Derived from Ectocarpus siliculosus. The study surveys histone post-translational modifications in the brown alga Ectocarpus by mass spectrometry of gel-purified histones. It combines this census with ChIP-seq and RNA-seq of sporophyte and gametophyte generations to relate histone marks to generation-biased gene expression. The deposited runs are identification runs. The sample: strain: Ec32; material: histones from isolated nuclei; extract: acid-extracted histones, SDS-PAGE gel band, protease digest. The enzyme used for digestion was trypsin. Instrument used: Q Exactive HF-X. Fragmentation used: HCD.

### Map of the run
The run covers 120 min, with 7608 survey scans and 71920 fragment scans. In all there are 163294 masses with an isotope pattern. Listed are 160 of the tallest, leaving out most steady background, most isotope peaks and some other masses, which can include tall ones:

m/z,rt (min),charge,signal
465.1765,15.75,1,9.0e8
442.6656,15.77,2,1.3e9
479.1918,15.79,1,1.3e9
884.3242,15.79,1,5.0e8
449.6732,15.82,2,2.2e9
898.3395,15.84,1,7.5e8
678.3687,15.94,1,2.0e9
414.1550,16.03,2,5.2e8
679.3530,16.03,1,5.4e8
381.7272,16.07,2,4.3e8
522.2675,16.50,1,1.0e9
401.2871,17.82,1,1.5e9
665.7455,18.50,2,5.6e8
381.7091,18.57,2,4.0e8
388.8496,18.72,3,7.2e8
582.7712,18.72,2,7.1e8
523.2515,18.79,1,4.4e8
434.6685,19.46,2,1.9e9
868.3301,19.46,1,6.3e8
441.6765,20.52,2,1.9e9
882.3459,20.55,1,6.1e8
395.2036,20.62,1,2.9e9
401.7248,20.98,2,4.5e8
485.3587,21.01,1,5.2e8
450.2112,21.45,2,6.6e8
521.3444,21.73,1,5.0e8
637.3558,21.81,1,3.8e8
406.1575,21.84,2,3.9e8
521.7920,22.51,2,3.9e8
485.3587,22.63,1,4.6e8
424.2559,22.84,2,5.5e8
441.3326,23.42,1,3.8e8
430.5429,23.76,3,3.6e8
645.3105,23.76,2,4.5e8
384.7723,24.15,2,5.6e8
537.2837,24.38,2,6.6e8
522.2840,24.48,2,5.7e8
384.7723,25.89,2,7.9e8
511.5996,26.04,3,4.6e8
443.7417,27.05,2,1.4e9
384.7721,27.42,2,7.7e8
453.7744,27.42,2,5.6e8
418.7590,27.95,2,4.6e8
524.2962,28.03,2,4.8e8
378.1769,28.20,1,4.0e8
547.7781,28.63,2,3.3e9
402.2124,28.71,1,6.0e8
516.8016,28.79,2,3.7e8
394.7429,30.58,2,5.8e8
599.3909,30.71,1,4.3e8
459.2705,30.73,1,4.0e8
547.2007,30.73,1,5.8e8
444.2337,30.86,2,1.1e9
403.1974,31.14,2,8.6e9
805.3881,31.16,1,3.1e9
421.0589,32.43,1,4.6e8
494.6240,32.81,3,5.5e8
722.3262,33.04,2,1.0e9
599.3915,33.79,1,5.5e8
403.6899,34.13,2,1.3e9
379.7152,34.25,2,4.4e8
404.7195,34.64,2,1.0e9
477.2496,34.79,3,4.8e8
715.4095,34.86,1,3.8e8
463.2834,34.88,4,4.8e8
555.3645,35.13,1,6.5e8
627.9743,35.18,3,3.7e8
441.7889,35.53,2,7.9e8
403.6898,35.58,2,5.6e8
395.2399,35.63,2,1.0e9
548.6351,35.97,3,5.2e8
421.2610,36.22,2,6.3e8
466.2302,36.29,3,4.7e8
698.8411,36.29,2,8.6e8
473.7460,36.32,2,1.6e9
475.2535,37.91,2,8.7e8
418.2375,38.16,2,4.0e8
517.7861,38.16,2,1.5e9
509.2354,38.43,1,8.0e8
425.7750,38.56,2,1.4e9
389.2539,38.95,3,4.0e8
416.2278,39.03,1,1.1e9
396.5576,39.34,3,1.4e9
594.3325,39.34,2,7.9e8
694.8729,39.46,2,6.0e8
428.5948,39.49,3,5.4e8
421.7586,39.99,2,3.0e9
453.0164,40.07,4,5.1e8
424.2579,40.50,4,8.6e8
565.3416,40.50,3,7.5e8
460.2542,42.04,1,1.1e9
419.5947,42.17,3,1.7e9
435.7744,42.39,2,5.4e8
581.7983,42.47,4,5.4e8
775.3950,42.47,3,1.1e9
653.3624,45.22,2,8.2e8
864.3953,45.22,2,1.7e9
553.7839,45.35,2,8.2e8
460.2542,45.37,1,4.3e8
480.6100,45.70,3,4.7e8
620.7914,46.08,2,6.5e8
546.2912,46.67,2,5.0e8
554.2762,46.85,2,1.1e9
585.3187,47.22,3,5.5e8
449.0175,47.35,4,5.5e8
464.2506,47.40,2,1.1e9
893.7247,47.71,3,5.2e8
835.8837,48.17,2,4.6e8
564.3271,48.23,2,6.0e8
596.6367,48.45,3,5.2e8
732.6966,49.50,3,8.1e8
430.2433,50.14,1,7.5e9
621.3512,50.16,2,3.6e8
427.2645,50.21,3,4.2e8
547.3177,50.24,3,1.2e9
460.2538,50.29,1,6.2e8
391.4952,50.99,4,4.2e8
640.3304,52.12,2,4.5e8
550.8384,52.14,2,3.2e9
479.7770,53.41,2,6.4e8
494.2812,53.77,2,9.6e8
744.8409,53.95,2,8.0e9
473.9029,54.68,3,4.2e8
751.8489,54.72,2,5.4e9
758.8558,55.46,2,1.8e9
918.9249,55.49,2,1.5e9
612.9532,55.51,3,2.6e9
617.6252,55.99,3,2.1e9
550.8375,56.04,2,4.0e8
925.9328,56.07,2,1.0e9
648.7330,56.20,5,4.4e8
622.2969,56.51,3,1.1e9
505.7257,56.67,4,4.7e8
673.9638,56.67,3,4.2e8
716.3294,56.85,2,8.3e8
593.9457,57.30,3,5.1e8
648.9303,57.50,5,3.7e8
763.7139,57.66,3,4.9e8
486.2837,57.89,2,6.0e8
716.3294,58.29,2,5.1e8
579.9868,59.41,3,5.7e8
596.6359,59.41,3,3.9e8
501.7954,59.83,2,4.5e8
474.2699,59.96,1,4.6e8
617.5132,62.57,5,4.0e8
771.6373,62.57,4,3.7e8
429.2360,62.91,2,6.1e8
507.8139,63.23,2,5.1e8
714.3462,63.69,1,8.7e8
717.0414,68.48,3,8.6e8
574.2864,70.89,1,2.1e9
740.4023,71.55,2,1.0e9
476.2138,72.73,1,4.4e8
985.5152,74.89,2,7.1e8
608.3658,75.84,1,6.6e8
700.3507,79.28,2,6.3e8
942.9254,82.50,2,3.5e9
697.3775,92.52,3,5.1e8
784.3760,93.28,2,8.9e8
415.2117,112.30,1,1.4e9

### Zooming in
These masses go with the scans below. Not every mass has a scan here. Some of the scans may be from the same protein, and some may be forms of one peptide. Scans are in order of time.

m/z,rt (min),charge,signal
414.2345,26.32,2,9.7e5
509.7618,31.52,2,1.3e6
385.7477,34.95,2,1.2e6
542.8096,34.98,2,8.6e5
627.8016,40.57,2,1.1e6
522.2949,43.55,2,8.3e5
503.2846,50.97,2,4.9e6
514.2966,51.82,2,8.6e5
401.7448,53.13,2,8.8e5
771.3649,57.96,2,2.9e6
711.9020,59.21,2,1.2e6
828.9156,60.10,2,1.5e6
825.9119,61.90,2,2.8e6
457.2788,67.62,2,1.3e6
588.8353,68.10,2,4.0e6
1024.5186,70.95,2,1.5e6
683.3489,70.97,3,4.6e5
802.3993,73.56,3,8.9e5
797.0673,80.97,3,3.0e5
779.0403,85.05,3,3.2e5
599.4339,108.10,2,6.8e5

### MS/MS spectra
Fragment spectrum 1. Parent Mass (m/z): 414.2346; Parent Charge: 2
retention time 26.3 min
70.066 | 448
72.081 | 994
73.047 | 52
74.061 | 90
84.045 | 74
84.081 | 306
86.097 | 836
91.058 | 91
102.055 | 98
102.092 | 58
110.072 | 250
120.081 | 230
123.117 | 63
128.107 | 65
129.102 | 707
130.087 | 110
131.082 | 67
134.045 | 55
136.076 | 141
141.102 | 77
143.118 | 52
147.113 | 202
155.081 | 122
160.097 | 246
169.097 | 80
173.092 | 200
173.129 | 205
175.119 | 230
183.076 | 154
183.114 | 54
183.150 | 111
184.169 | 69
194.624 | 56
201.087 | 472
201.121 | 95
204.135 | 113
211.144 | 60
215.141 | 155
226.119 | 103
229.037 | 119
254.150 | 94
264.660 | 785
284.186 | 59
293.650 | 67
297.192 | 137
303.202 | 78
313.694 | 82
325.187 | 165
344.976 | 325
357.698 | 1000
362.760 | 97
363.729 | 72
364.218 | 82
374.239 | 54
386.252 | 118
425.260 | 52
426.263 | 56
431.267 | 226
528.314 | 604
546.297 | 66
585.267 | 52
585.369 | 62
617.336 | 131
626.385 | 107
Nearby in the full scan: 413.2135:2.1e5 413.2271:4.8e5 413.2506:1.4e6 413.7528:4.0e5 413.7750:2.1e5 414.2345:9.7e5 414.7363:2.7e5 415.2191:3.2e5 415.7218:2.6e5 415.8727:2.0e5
Annotated peaks: 147.11 is y1 +K, 204.14 is y2 +G, 303.20 is y3 +V, 374.24 is y4 +A, 528.31 is y6 +PG, 264.66 is y6++, 201.09 is b2 +EA, 129.10 is y1-H2O, 130.09 is y1-NH3, 183.08 is b2-H2O, 102.06 is a1, 173.09 is a2, 226.12 is internal-PGA, 254.15 is internal-VPG, 325.19 is internal-AVPG, 70.07 is immonium P, 72.08 is immonium V, 84.05 is immonium E-H2O, 84.08 is immonium K-NH3
ID: EAVPGAVGK (0.99)

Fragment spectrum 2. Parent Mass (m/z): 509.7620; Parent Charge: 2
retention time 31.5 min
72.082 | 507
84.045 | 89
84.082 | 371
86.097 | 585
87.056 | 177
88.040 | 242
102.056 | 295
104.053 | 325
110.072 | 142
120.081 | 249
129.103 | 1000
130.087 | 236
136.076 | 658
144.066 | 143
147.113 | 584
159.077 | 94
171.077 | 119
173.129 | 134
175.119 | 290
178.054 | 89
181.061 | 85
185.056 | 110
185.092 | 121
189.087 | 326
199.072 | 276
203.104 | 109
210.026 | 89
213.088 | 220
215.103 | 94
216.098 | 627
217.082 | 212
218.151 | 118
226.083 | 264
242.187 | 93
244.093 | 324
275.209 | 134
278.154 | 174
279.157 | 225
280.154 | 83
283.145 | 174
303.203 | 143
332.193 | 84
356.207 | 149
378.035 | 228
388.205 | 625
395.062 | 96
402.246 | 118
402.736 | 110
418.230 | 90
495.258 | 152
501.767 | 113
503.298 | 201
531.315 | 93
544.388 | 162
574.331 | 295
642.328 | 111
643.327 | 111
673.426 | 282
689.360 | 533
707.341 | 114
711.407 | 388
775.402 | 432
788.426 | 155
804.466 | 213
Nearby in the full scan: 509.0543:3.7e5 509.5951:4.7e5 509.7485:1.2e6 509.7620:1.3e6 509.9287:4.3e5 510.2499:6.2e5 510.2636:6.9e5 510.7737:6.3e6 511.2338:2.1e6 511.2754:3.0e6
Annotated peaks: 175.12 is y1 +R, 402.25 is y3 +LN, 503.30 is y4 +T, 574.33 is y5 +A, 689.36 is y6 +D, 788.43 is y7 +V, 279.16 is y5-NH3++, 213.09 is b2-H2O, 102.06 is a1, 203.10 is a2, 72.08 is immonium V, 84.05 is immonium E-H2O, 86.10 is immonium L/I, 87.06 is immonium N, 88.04 is immonium D
ID: ETVDATLNR (0.99)
Apparently also in the isolation window: NEPM(+15.99)IDGVK [z=2] - 147.11 is y1, 244.09 is b2, 303.20 is y3, 418.23 is y4, 531.32 is y5, 775.40 is y7

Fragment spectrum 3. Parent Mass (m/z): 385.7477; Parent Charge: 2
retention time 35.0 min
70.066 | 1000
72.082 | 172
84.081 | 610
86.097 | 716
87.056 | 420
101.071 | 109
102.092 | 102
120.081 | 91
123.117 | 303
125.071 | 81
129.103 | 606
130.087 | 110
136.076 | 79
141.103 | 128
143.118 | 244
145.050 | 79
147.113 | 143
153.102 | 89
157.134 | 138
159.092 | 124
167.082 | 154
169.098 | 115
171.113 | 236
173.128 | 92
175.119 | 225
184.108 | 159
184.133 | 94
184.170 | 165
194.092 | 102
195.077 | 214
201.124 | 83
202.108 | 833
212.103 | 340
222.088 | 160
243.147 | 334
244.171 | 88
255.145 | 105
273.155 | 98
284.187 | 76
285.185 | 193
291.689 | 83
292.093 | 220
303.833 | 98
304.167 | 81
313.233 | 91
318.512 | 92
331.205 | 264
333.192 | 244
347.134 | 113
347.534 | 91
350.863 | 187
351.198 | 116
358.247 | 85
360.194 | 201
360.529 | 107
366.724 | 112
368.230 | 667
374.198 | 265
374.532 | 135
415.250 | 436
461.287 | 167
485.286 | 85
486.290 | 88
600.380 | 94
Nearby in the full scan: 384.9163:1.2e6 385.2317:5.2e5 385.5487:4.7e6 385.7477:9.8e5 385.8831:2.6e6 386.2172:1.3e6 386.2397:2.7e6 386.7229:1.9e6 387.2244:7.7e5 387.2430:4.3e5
Annotated peaks: nothing assigned
ID: not identified

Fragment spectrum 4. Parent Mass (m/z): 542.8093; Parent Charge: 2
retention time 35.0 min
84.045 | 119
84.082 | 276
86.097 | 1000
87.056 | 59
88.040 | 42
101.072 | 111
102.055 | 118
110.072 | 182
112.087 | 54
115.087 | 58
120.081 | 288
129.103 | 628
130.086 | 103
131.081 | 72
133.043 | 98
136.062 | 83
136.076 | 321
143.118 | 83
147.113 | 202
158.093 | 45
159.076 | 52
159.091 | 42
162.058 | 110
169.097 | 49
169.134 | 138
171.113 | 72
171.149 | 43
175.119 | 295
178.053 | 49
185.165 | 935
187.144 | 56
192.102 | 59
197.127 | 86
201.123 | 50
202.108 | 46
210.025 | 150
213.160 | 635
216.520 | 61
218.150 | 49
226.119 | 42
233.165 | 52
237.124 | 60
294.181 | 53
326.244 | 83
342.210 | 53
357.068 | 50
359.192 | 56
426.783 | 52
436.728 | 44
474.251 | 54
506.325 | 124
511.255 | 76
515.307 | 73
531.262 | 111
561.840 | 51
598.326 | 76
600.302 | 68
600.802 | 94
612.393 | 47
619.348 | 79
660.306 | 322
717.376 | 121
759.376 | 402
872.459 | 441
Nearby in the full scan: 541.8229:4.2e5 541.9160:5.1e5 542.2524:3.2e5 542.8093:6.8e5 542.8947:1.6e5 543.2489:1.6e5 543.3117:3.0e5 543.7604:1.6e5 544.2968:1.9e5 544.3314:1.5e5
Annotated peaks: 175.12 is y1 +R, 531.26 is y4 +NNQ, 660.31 is y5 +E, 759.38 is y6 +V, 872.46 is y7 +I, 436.73 is y7++, 213.16 is b2 +LV, 326.24 is b3 +I, 158.09 is y1-NH3, 185.17 is a2, 84.05 is immonium E-H2O, 86.10 is immonium L/I, 87.06 is immonium N, 101.07 is immonium Q, 102.06 is immonium E, 112.09 is immonium R-NH3
ID: LVIVENNQR (0.98)

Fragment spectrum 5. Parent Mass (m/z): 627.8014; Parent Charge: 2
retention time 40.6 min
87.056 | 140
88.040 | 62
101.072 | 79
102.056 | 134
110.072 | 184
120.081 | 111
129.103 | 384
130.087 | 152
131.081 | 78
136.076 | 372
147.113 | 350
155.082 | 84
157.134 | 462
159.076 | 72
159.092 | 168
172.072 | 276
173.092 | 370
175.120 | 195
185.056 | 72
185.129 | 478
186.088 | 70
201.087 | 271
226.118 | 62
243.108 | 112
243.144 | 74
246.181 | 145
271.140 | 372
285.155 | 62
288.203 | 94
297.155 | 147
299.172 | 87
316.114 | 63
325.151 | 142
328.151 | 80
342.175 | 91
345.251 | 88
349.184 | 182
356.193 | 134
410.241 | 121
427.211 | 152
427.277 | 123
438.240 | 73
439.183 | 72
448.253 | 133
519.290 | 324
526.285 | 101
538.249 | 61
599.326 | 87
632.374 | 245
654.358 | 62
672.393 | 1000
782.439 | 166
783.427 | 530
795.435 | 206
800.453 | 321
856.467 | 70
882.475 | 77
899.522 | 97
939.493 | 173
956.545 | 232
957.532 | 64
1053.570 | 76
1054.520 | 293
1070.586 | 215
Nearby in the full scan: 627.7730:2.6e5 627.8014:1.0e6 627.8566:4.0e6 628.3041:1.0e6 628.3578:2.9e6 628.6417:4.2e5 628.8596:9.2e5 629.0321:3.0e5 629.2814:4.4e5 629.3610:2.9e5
Annotated peaks: 175.12 is y1 +R, 349.18 is y3 +SS, 448.25 is y4 +V, 519.29 is y5 +A, 632.37 is y6 +L, 795.44 is y7 +Y, 882.48 is y8 +S, 939.49 is y9 +G, 1054.52 is y10 +D, 201.09 is b2 +AE, 316.11 is b3 +D, 173.09 is a2, 88.04 is immonium D, 102.06 is immonium E, 136.08 is immonium Y
ID: AEDGSYLAVSSR (0.99)
Apparently also in the isolation window: LANGVQPTEVVK [z=2] - 147.11 is y1, 185.13 is b2, 246.18 is y2, 299.17 is b3, 345.25 is y3, 356.19 is b4, 672.39 is y6, 800.45 is y7, 899.52 is y8, 956.55 is y9, 1070.59 is y10

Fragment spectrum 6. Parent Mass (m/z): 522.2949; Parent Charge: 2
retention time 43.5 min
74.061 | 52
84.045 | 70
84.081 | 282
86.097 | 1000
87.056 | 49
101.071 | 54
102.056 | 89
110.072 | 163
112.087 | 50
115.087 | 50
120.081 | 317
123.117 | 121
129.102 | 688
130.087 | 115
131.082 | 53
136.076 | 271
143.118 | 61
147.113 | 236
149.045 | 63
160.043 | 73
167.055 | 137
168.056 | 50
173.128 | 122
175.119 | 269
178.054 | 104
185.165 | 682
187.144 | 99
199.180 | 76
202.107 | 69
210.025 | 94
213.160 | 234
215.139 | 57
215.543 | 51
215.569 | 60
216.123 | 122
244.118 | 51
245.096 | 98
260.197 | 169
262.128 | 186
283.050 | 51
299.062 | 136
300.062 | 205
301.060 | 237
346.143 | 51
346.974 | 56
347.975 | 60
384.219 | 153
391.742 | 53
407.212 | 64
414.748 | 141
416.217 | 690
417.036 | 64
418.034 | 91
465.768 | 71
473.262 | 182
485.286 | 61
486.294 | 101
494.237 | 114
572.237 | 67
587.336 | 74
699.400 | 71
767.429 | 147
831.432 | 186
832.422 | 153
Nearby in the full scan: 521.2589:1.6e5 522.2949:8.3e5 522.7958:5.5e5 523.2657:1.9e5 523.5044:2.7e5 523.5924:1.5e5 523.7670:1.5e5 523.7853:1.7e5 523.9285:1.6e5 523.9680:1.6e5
Annotated peaks: 147.11 is y1 +K, 260.20 is y2 +L, 486.29 is y4 +PE, 587.34 is y5 +T, 831.43 is y7 +PM(+15.99), 416.22 is y7++, 213.16 is b2 +IV, 129.10 is y1-H2O, 130.09 is y1-NH3, 767.43 is y7-CH4SO, 384.22 is y7-CH4SO++, 407.21 is y7-H2O++, 185.17 is a2, 346.14 is internal-PM(+15.99)T, 572.24 is internal-PM(+15.99)TPE, 74.06 is immonium T, 84.05 is immonium E-H2O, 84.08 is immonium K-NH3, 86.10 is immonium L/I, 102.06 is immonium E
ID: IVPM(+15.99)TPELK (0.70)

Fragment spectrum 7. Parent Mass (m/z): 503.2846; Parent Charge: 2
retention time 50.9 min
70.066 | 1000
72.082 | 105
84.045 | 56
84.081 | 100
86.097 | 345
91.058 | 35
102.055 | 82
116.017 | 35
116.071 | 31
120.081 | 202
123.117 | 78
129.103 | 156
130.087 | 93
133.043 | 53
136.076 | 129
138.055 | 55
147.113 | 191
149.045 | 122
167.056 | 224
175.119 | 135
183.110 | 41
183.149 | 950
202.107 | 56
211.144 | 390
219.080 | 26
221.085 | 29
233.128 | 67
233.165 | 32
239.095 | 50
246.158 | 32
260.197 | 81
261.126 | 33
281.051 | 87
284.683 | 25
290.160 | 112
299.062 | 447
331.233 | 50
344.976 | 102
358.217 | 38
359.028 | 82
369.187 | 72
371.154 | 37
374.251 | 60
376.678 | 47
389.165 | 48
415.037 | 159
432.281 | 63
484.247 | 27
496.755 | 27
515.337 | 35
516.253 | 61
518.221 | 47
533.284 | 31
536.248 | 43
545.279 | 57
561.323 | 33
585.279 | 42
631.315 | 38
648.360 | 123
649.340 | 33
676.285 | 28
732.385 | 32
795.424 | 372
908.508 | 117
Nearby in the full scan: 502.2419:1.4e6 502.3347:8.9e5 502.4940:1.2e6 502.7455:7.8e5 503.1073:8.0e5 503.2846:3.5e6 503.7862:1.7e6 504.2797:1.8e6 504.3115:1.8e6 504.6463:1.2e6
Annotated peaks: 147.11 is y1 +K, 260.20 is y2 +I, 331.23 is y3 +A, 432.28 is y4 +T, 561.32 is y5 +E, 648.36 is y6 +S, 795.42 is y7 +F, 908.51 is y8 +L, 211.14 is b2 +PL, 358.22 is b3 +F, 129.10 is y1-H2O, 130.09 is y1-NH3, 183.15 is a2, 389.17 is internal-SETA, 70.07 is immonium P, 84.05 is immonium E-H2O, 84.08 is immonium K-NH3, 86.10 is immonium L/I, 102.06 is immonium E, 120.08 is immonium F
ID: PLFSETAIK (0.99)

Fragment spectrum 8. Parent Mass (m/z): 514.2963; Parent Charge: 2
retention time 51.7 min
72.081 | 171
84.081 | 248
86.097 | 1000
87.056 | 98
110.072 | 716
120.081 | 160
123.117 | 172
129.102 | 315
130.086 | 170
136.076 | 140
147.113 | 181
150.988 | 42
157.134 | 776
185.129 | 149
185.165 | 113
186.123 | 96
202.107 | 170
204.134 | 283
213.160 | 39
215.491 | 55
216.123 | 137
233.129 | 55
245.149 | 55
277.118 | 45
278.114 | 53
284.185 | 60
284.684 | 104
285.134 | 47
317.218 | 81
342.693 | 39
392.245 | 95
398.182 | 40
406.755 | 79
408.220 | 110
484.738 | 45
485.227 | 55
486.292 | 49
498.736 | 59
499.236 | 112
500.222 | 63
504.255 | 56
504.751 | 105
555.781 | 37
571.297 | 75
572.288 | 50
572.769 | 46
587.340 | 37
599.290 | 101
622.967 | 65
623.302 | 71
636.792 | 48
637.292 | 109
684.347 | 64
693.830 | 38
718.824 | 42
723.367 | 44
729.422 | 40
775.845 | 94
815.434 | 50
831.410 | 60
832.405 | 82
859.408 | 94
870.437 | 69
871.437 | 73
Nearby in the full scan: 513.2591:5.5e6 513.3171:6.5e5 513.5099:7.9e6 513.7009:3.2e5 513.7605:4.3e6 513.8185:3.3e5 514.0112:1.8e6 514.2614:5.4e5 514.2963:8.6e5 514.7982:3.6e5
Annotated peaks: 147.11 is y1 +K, 486.29 is y4 +PEL, 587.34 is y5 +T, 815.43 is y7 +PM, 408.22 is y7++, 213.16 is b2 +IV, 129.10 is y1-H2O, 130.09 is y1-NH3, 185.17 is a2, 72.08 is immonium V, 84.08 is immonium K-NH3, 86.10 is immonium L/I
ID: IVPMTPELK (0.60)
Apparently also in the isolation window: ALNDRNVPYHFEYNLGK [z=4] - 185.13 is b2, 204.13 is y2, 317.22 is y3, 684.35 is b6, 723.37 is y6, 870.44 is y7

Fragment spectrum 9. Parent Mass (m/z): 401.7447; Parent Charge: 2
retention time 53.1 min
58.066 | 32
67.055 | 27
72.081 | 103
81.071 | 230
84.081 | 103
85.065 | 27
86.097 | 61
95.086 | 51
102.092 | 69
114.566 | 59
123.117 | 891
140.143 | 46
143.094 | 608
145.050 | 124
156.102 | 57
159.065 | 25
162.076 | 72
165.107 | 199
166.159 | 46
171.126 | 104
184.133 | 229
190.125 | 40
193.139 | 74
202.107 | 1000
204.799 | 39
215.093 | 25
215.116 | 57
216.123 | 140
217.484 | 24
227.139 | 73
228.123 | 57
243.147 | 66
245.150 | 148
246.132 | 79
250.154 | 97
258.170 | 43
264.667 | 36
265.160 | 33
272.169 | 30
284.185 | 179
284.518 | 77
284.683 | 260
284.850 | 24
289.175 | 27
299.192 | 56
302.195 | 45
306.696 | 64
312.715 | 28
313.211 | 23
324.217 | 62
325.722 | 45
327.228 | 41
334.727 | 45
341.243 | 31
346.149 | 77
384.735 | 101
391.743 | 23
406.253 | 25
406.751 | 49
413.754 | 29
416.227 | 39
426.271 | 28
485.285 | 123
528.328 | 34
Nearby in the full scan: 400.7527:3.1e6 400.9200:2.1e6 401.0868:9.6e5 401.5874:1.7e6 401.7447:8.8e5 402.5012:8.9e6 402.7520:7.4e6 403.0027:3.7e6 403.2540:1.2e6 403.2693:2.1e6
Annotated peaks: nothing assigned
ID: no confident match

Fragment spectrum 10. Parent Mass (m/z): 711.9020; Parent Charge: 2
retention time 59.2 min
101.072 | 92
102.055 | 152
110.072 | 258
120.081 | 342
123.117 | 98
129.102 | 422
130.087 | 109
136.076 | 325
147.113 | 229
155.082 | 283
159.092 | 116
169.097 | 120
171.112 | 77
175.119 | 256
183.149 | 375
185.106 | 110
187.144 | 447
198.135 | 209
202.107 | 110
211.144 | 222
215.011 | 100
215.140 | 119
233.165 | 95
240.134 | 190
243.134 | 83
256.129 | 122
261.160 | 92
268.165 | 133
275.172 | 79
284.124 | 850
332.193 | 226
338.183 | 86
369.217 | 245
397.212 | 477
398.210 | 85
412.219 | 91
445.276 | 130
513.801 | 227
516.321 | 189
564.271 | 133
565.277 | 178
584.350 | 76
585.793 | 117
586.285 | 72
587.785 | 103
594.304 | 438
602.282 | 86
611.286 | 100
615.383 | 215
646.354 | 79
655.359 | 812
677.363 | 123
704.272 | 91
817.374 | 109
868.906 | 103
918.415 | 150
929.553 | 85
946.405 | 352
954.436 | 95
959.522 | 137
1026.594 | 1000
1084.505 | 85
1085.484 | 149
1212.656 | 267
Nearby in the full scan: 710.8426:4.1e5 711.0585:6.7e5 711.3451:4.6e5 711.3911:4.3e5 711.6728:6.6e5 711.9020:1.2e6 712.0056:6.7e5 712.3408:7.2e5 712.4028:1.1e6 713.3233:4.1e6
Annotated peaks: 147.11 is y1 +K, 275.17 is y3 +GA, 332.19 is y4 +G, 445.28 is y5 +L, 615.38 is y7 +VA, 1026.59 is y11, 513.80 is y11++, 1212.66 is y13 +GE, 655.36 is y14++ +P, 211.14 is b2 +LP, 268.17 is b3 +G, 397.21 is b4 +E, 129.10 is y1-H2O, 130.09 is y1-NH3, 646.35 is y14-H2O++, 183.15 is a2, 284.12 is internal-PGE, 412.22 is internal-PSNI, 102.06 is immonium E
ID: LPGEPSNIVALGGAK (0.99)

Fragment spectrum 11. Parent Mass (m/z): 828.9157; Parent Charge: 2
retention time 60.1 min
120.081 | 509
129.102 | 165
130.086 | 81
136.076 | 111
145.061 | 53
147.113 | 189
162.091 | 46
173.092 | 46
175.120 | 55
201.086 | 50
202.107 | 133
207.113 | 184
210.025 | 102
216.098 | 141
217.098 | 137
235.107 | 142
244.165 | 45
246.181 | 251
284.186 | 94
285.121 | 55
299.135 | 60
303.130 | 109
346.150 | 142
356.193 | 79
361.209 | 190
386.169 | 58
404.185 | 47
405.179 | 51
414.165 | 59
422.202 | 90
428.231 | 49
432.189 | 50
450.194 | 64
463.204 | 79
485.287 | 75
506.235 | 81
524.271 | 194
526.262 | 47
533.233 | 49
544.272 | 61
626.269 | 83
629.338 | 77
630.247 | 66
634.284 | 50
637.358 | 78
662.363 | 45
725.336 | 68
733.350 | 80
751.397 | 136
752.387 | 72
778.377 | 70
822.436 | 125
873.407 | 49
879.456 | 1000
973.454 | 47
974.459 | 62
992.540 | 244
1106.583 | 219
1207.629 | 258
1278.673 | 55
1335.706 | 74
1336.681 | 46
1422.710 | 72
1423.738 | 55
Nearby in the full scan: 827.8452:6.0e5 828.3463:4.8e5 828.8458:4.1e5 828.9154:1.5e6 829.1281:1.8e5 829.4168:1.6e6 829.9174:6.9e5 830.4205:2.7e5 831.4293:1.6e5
Annotated peaks: 147.11 is y1 +K, 246.18 is y2 +V, 361.21 is y3 +D, 524.27 is y4 +Y, 637.36 is y5 +L, 751.40 is y6 +N, 822.44 is y7 +A, 879.46 is y8 +G, 992.54 is y9 +I, 1106.58 is y10 +N, 1207.63 is y11 +T, 1278.67 is y12 +A, 1422.71 is y14 +SG, 235.11 is b2 +FS, 450.19 is b5 +SGA, 778.38 is b8 +TNI, 129.10 is y1-H2O, 130.09 is y1-NH3, 217.10 is b2-H2O, 432.19 is b5-H2O, 533.23 is b6-H2O, 207.11 is a2, 422.20 is a5, 145.06 is internal-SG, 173.09 is internal-AT, 216.10 is internal-TN, 303.13 is internal-SSGA, 356.19 is internal-NIGA, 120.08 is immonium F, 136.08 is immonium Y
ID: FSSGATNIGANLYDVK (0.99)

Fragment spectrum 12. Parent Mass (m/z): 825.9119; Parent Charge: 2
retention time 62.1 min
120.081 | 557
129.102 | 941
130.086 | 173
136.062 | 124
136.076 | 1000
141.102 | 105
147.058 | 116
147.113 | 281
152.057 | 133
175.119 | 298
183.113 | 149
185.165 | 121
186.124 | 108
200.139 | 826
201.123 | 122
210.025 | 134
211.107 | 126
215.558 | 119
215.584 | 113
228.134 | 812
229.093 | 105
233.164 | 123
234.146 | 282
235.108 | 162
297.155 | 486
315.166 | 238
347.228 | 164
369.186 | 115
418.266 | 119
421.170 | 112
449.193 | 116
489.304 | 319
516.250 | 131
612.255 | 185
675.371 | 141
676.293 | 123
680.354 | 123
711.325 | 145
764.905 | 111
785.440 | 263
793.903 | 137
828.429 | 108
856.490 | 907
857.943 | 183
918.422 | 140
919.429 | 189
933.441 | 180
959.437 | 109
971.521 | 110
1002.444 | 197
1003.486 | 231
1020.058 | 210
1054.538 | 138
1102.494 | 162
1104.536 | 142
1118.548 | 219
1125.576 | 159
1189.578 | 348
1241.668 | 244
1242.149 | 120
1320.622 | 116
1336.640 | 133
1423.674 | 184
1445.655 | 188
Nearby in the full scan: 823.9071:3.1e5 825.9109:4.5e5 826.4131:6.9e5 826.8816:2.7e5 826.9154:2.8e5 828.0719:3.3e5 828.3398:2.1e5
Annotated peaks: nothing assigned
ID: no confident match

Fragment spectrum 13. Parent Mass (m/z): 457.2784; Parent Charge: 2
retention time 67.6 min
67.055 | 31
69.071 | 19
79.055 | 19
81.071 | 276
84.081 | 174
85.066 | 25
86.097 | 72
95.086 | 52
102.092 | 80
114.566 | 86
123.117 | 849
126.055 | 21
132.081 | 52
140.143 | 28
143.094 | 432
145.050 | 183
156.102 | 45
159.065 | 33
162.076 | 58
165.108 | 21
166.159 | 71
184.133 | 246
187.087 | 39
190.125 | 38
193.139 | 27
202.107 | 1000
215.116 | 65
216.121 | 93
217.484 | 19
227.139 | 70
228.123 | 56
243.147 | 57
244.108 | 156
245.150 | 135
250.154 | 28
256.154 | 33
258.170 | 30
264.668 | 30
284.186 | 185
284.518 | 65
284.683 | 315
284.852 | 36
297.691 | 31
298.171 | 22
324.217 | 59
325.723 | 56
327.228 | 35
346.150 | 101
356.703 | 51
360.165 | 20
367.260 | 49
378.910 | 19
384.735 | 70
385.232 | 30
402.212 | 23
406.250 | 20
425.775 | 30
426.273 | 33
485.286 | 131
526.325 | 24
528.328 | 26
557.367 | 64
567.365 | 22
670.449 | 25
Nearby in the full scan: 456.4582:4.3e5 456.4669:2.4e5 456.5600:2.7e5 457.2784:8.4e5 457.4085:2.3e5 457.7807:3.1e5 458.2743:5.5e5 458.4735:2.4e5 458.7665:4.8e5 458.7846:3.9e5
Annotated peaks: nothing assigned
ID: no reliable match

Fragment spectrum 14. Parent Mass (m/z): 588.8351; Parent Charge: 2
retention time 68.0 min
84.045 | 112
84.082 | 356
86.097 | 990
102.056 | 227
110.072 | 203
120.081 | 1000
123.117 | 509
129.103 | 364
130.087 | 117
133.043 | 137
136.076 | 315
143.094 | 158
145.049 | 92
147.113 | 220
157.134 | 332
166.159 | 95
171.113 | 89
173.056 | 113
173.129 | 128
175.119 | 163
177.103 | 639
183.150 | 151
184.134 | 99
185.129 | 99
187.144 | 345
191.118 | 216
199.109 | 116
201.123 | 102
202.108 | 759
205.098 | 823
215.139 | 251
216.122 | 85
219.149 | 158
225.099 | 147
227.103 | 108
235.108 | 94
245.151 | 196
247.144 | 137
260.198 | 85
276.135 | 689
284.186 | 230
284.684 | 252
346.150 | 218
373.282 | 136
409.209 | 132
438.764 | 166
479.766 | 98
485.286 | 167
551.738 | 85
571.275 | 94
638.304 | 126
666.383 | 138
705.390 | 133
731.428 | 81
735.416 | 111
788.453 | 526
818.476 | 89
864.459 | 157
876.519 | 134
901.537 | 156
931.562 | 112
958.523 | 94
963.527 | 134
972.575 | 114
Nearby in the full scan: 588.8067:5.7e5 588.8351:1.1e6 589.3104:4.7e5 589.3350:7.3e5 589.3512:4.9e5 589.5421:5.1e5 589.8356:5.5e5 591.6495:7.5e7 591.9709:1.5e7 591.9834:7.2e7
Annotated peaks: 147.11 is y1 +K, 260.20 is y2 +L, 373.28 is y3 +L, 731.43 is y7, 788.45 is y8 +G, 901.54 is y9 +I, 972.58 is y10 +A, 205.10 is b2 +GF, 276.14 is b3 +A, 129.10 is y1-H2O, 130.09 is y1-NH3, 177.10 is a2, 84.08 is immonium K-NH3, 86.10 is immonium L/I, 120.08 is immonium F
ID: GFAIGSDGVLLK (0.99)

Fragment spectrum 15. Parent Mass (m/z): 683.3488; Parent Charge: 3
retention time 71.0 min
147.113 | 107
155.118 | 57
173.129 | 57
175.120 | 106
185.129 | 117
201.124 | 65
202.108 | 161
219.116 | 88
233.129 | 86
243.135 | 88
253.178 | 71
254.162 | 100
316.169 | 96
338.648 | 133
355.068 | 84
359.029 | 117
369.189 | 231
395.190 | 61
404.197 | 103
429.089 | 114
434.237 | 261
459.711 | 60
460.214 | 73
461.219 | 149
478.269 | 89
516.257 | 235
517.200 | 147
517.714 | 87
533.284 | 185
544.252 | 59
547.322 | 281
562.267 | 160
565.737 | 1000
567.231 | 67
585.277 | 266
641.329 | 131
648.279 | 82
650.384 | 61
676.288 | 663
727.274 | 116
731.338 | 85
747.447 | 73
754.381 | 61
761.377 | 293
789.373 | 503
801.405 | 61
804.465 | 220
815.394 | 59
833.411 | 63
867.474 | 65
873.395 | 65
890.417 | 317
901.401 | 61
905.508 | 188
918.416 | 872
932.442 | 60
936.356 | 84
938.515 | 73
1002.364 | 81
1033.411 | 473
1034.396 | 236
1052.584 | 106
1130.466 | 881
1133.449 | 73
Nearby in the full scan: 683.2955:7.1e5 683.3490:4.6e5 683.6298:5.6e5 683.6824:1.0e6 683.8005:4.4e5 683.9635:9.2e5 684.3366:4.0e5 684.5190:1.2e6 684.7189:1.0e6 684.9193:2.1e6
Annotated peaks: 175.12 is y1 +R, 434.24 is y4 +GTT, 547.32 is y5 +I, 804.47 is y8 +GSI, 905.51 is y9 +T, 1052.58 is y10 +F, 201.12 is b2 +IS, 833.41 is b10, 815.39 is b10-H2O, 173.13 is a2
ID: ISSSGVSGASYFTGSIIGTTR (0.90)

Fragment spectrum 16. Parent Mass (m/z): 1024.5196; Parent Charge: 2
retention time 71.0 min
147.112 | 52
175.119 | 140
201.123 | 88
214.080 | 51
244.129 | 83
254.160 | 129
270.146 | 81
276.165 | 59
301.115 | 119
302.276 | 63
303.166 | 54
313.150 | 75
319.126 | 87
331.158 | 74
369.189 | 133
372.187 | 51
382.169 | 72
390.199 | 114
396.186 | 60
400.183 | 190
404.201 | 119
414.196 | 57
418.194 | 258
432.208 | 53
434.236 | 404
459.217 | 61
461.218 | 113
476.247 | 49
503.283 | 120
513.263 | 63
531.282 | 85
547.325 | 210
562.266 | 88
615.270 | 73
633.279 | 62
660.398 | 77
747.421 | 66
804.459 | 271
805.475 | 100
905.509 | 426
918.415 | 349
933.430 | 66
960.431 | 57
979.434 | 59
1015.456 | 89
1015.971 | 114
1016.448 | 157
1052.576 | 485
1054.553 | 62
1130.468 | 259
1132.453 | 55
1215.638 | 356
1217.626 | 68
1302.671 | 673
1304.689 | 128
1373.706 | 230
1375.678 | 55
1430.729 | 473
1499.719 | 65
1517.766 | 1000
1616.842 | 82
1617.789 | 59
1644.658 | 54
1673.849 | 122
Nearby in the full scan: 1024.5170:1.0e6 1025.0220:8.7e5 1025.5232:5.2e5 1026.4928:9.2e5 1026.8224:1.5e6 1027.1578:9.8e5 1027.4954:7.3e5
The same neutral mass as scan 15, at another charge and at about the same time. Recurring here: that scan's b2, y1, y4, y5, y8, y9 and y10.
Annotated peaks: 175.12 is y1 +R, 276.17 is y2 +T, 434.24 is y4 +GT, 547.33 is y5 +I, 660.40 is y6 +I, 804.46 is y8 +GS, 905.51 is y9 +T, 1052.58 is y10 +F, 1215.64 is y11 +Y, 1302.67 is y12 +S, 1373.71 is y13 +A, 1430.73 is y14 +G, 1517.77 is y15 +S, 1616.84 is y16 +V, 1673.85 is y17 +G, 201.12 is b2 +IS, 432.21 is b5 +SSG, 531.28 is b6 +V, 270.15 is b3-H2O, 414.20 is b5-H2O, 513.26 is b6-H2O, 503.28 is a6, 244.13 is internal-SGV, 319.13 is internal-SSSG
ID: ISSSGVSGASYFTGSIIGTTR (0.99)

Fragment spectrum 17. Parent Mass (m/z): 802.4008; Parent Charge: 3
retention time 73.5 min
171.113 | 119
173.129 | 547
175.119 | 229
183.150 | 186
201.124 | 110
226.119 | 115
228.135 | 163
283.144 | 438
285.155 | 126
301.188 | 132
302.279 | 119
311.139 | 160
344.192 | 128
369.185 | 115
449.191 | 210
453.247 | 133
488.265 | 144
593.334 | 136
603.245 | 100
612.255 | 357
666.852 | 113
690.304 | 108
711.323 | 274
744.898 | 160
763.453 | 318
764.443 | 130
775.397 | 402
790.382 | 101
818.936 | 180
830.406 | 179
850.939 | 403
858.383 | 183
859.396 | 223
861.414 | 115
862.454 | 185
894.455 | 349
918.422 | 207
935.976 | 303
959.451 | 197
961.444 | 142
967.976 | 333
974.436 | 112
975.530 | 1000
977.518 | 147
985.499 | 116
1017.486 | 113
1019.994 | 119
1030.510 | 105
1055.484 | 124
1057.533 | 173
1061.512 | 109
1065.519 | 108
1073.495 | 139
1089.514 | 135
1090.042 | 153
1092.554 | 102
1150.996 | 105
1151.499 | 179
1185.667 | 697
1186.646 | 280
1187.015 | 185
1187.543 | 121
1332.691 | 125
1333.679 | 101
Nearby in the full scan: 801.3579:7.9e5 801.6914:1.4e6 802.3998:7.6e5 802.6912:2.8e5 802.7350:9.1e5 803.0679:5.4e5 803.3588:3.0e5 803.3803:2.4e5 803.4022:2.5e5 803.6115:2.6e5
Annotated peaks: 763.45 is y6, 975.53 is y8 +PD, 488.27 is y8++, 1185.67 is y10 +PL, 593.33 is y10++, 1332.69 is y11 +M(+15.99), 666.85 is y11++, 744.90 is y13++ +GV, 850.94 is y15++ +PD, 894.46 is y16++ +S, 967.98 is y17++ +M(+15.99), 228.14 is b3 +GGL, 285.16 is b4 +G, 974.44 is b11, 1073.50 is b12 +V, 201.12 is y2-NH3, 818.94 is y15-CH4SO++, 862.45 is y16-CH4SO++, 935.98 is y17-CH4SO++, 959.45 is y17-NH3++, 453.25 is b6-H2O, 1055.48 is b12-H2O
ID: GGLGSVM(+15.99)SPDGVM(+15.99)PLPDFRELAK (0.99)

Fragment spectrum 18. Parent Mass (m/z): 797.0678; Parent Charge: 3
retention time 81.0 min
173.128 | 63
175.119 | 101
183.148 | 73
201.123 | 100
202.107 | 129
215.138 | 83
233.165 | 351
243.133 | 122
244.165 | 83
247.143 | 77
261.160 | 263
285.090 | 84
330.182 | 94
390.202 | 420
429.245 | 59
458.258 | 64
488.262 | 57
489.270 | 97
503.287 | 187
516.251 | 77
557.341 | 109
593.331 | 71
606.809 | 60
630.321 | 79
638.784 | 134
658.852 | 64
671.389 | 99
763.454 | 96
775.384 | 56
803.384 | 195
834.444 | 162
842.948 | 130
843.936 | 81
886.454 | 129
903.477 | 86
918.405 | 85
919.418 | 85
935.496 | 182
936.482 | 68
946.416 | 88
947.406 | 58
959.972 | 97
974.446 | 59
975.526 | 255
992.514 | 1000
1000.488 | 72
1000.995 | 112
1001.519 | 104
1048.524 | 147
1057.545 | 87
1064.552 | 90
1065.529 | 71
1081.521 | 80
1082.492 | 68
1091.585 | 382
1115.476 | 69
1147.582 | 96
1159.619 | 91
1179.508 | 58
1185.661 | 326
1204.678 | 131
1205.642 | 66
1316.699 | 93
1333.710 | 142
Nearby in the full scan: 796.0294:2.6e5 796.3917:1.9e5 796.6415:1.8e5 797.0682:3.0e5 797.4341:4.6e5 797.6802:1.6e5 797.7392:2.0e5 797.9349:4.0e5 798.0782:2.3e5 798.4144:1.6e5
Compared with scan 17, this peptide measures about 16.00 Da lighter. The peaks in common include scan 17's y6, y8, y8++, y10 and y10++. Moved by the same mass, divided by the ion's charge: that scan's y11 to 1316.70, y11++ to 658.85, y15++ to 842.95, y16++ to 886.45, y17++ to 959.97.
Annotated peaks: 763.45 is y6, 975.53 is y8 +PD, 488.26 is y8++, 1185.66 is y10 +PL, 593.33 is y10++, 1316.70 is y11 +M, 658.85 is y11++, 842.95 is y15++, 886.45 is y16++ +S, 959.97 is y17++ +M(+15.99), 1081.52 is y20++ +GSV, 201.12 is y2-NH3, 1000.49 is y18-H2O++, 1001.00 is y18-NH3++
ID: GGLGSVM(+15.99)SPDGVMPLPDFRELAK (0.90)

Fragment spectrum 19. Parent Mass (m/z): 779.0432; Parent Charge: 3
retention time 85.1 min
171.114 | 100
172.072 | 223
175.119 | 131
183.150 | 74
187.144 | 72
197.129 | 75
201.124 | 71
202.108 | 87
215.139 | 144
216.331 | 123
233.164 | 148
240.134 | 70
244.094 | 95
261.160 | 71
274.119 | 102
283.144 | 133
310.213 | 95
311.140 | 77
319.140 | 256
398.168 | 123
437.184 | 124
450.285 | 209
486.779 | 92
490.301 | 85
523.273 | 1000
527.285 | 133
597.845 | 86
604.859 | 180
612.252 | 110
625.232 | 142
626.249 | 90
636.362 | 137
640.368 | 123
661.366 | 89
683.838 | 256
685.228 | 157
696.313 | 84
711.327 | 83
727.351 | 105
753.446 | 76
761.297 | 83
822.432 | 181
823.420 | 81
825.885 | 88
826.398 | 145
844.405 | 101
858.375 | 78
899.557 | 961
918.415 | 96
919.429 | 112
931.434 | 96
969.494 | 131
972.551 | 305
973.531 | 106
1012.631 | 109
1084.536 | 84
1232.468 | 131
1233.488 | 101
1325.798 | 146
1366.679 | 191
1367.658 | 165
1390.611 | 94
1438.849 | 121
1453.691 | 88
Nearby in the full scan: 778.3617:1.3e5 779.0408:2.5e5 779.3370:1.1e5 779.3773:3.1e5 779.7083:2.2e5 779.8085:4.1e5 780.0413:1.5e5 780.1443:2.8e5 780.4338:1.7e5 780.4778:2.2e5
Annotated peaks: 175.12 is y1 +R, 523.27 is y4 +PHN, 636.36 is y5 +I, 822.43 is y6 +W, 969.49 is y7 +F, 1084.54 is y8 +D, 1366.68 is y11 +PGQ, 683.84 is y11++, 1453.69 is y12 +S, 727.35 is y12++, 172.07 is b2 +GN, 319.14 is b3 +F, 398.17 is internal-PGQD
ID: GNFYLTWSPGQDFWIPHNR (0.99)

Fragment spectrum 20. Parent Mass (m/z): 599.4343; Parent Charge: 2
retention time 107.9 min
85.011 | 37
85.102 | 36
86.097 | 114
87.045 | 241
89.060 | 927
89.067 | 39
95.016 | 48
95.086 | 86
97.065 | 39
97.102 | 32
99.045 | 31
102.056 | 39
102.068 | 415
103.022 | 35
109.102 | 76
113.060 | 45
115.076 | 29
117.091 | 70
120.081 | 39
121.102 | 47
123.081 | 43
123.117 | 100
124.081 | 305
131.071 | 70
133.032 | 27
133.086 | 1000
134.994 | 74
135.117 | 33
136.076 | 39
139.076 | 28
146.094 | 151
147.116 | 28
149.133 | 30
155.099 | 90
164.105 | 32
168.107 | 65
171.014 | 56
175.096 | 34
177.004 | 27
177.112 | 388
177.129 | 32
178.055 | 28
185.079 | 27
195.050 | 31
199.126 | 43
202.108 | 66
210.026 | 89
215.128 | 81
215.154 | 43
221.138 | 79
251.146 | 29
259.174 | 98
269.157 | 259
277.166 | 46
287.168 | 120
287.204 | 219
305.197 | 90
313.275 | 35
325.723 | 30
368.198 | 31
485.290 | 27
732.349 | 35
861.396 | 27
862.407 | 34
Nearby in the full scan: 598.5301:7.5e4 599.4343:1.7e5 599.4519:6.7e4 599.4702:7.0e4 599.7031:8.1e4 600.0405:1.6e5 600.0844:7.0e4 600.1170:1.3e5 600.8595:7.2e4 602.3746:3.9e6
Annotated peaks: nothing assigned
ID: not identified

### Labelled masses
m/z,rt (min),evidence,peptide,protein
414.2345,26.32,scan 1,EAVPGAVGK,Cation-transporting P-type ATPase N-terminal domain-containing protein (D7FLP6)
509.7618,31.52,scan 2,ETVDATLNR,HCF
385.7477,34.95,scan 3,unassigned,-
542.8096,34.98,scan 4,LVIVENNQR,Cation-transporting P-type ATPase N-terminal domain-containing protein (D7FLP6)
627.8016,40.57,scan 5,AEDGSYLAVSSR,HCF
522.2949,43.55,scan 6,IVPM(+15.99)TPELK (uncertain),"Cation-transporting P-type ATPase N-terminal domain-containing protein (D7FLP6), if the peptide is right"
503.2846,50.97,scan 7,PLFSETAIK,HCF
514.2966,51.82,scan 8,IVPMTPELK (uncertain),"Cation-transporting P-type ATPase N-terminal domain-containing protein (D7FLP6), if the peptide is right"
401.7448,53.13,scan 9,unassigned,-
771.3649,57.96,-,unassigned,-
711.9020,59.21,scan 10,LPGEPSNIVALGGAK,HCF
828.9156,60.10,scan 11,FSSGATNIGANLYDVK,HCF
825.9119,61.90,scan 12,unassigned,-
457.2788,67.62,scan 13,unassigned,-
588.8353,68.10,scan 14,GFAIGSDGVLLK,HCF
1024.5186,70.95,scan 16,ISSSGVSGASYFTGSIIGTTR,HCF
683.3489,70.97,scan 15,ISSSGVSGASYFTGSIIGTTR,HCF
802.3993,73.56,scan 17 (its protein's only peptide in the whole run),GGLGSVM(+15.99)SPDGVM(+15.99)PLPDFRELAK,Uncharacterized protein (D8LNR0) (rests on one peptide)
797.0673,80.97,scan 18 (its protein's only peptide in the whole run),GGLGSVM(+15.99)SPDGVMPLPDFRELAK,Uncharacterized protein (D8LNR0) (rests on one peptide)
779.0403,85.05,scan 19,GNFYLTWSPGQDFWIPHNR,HCF
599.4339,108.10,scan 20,unassigned,-

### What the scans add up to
- Scans 1 and 4: 2 peptides of Cation-transporting P-type ATPase N-terminal domain-containing protein (Esi_0016_0197, D7FLP6). These scans cover residues 517-525 and 623-631 of its 1236 residues. Scans 6 and 8 may belong here too.
- Scans 2, 5, 7, 10, 11, 14, 15, 16 and 19: 8 peptides of Photosystem II stability/assembly factor HCF136 (HCF, D7FML1). These scans cover residues 197-211, 237-297, 339-347, 385-400 and 407-418 of its 424 residues.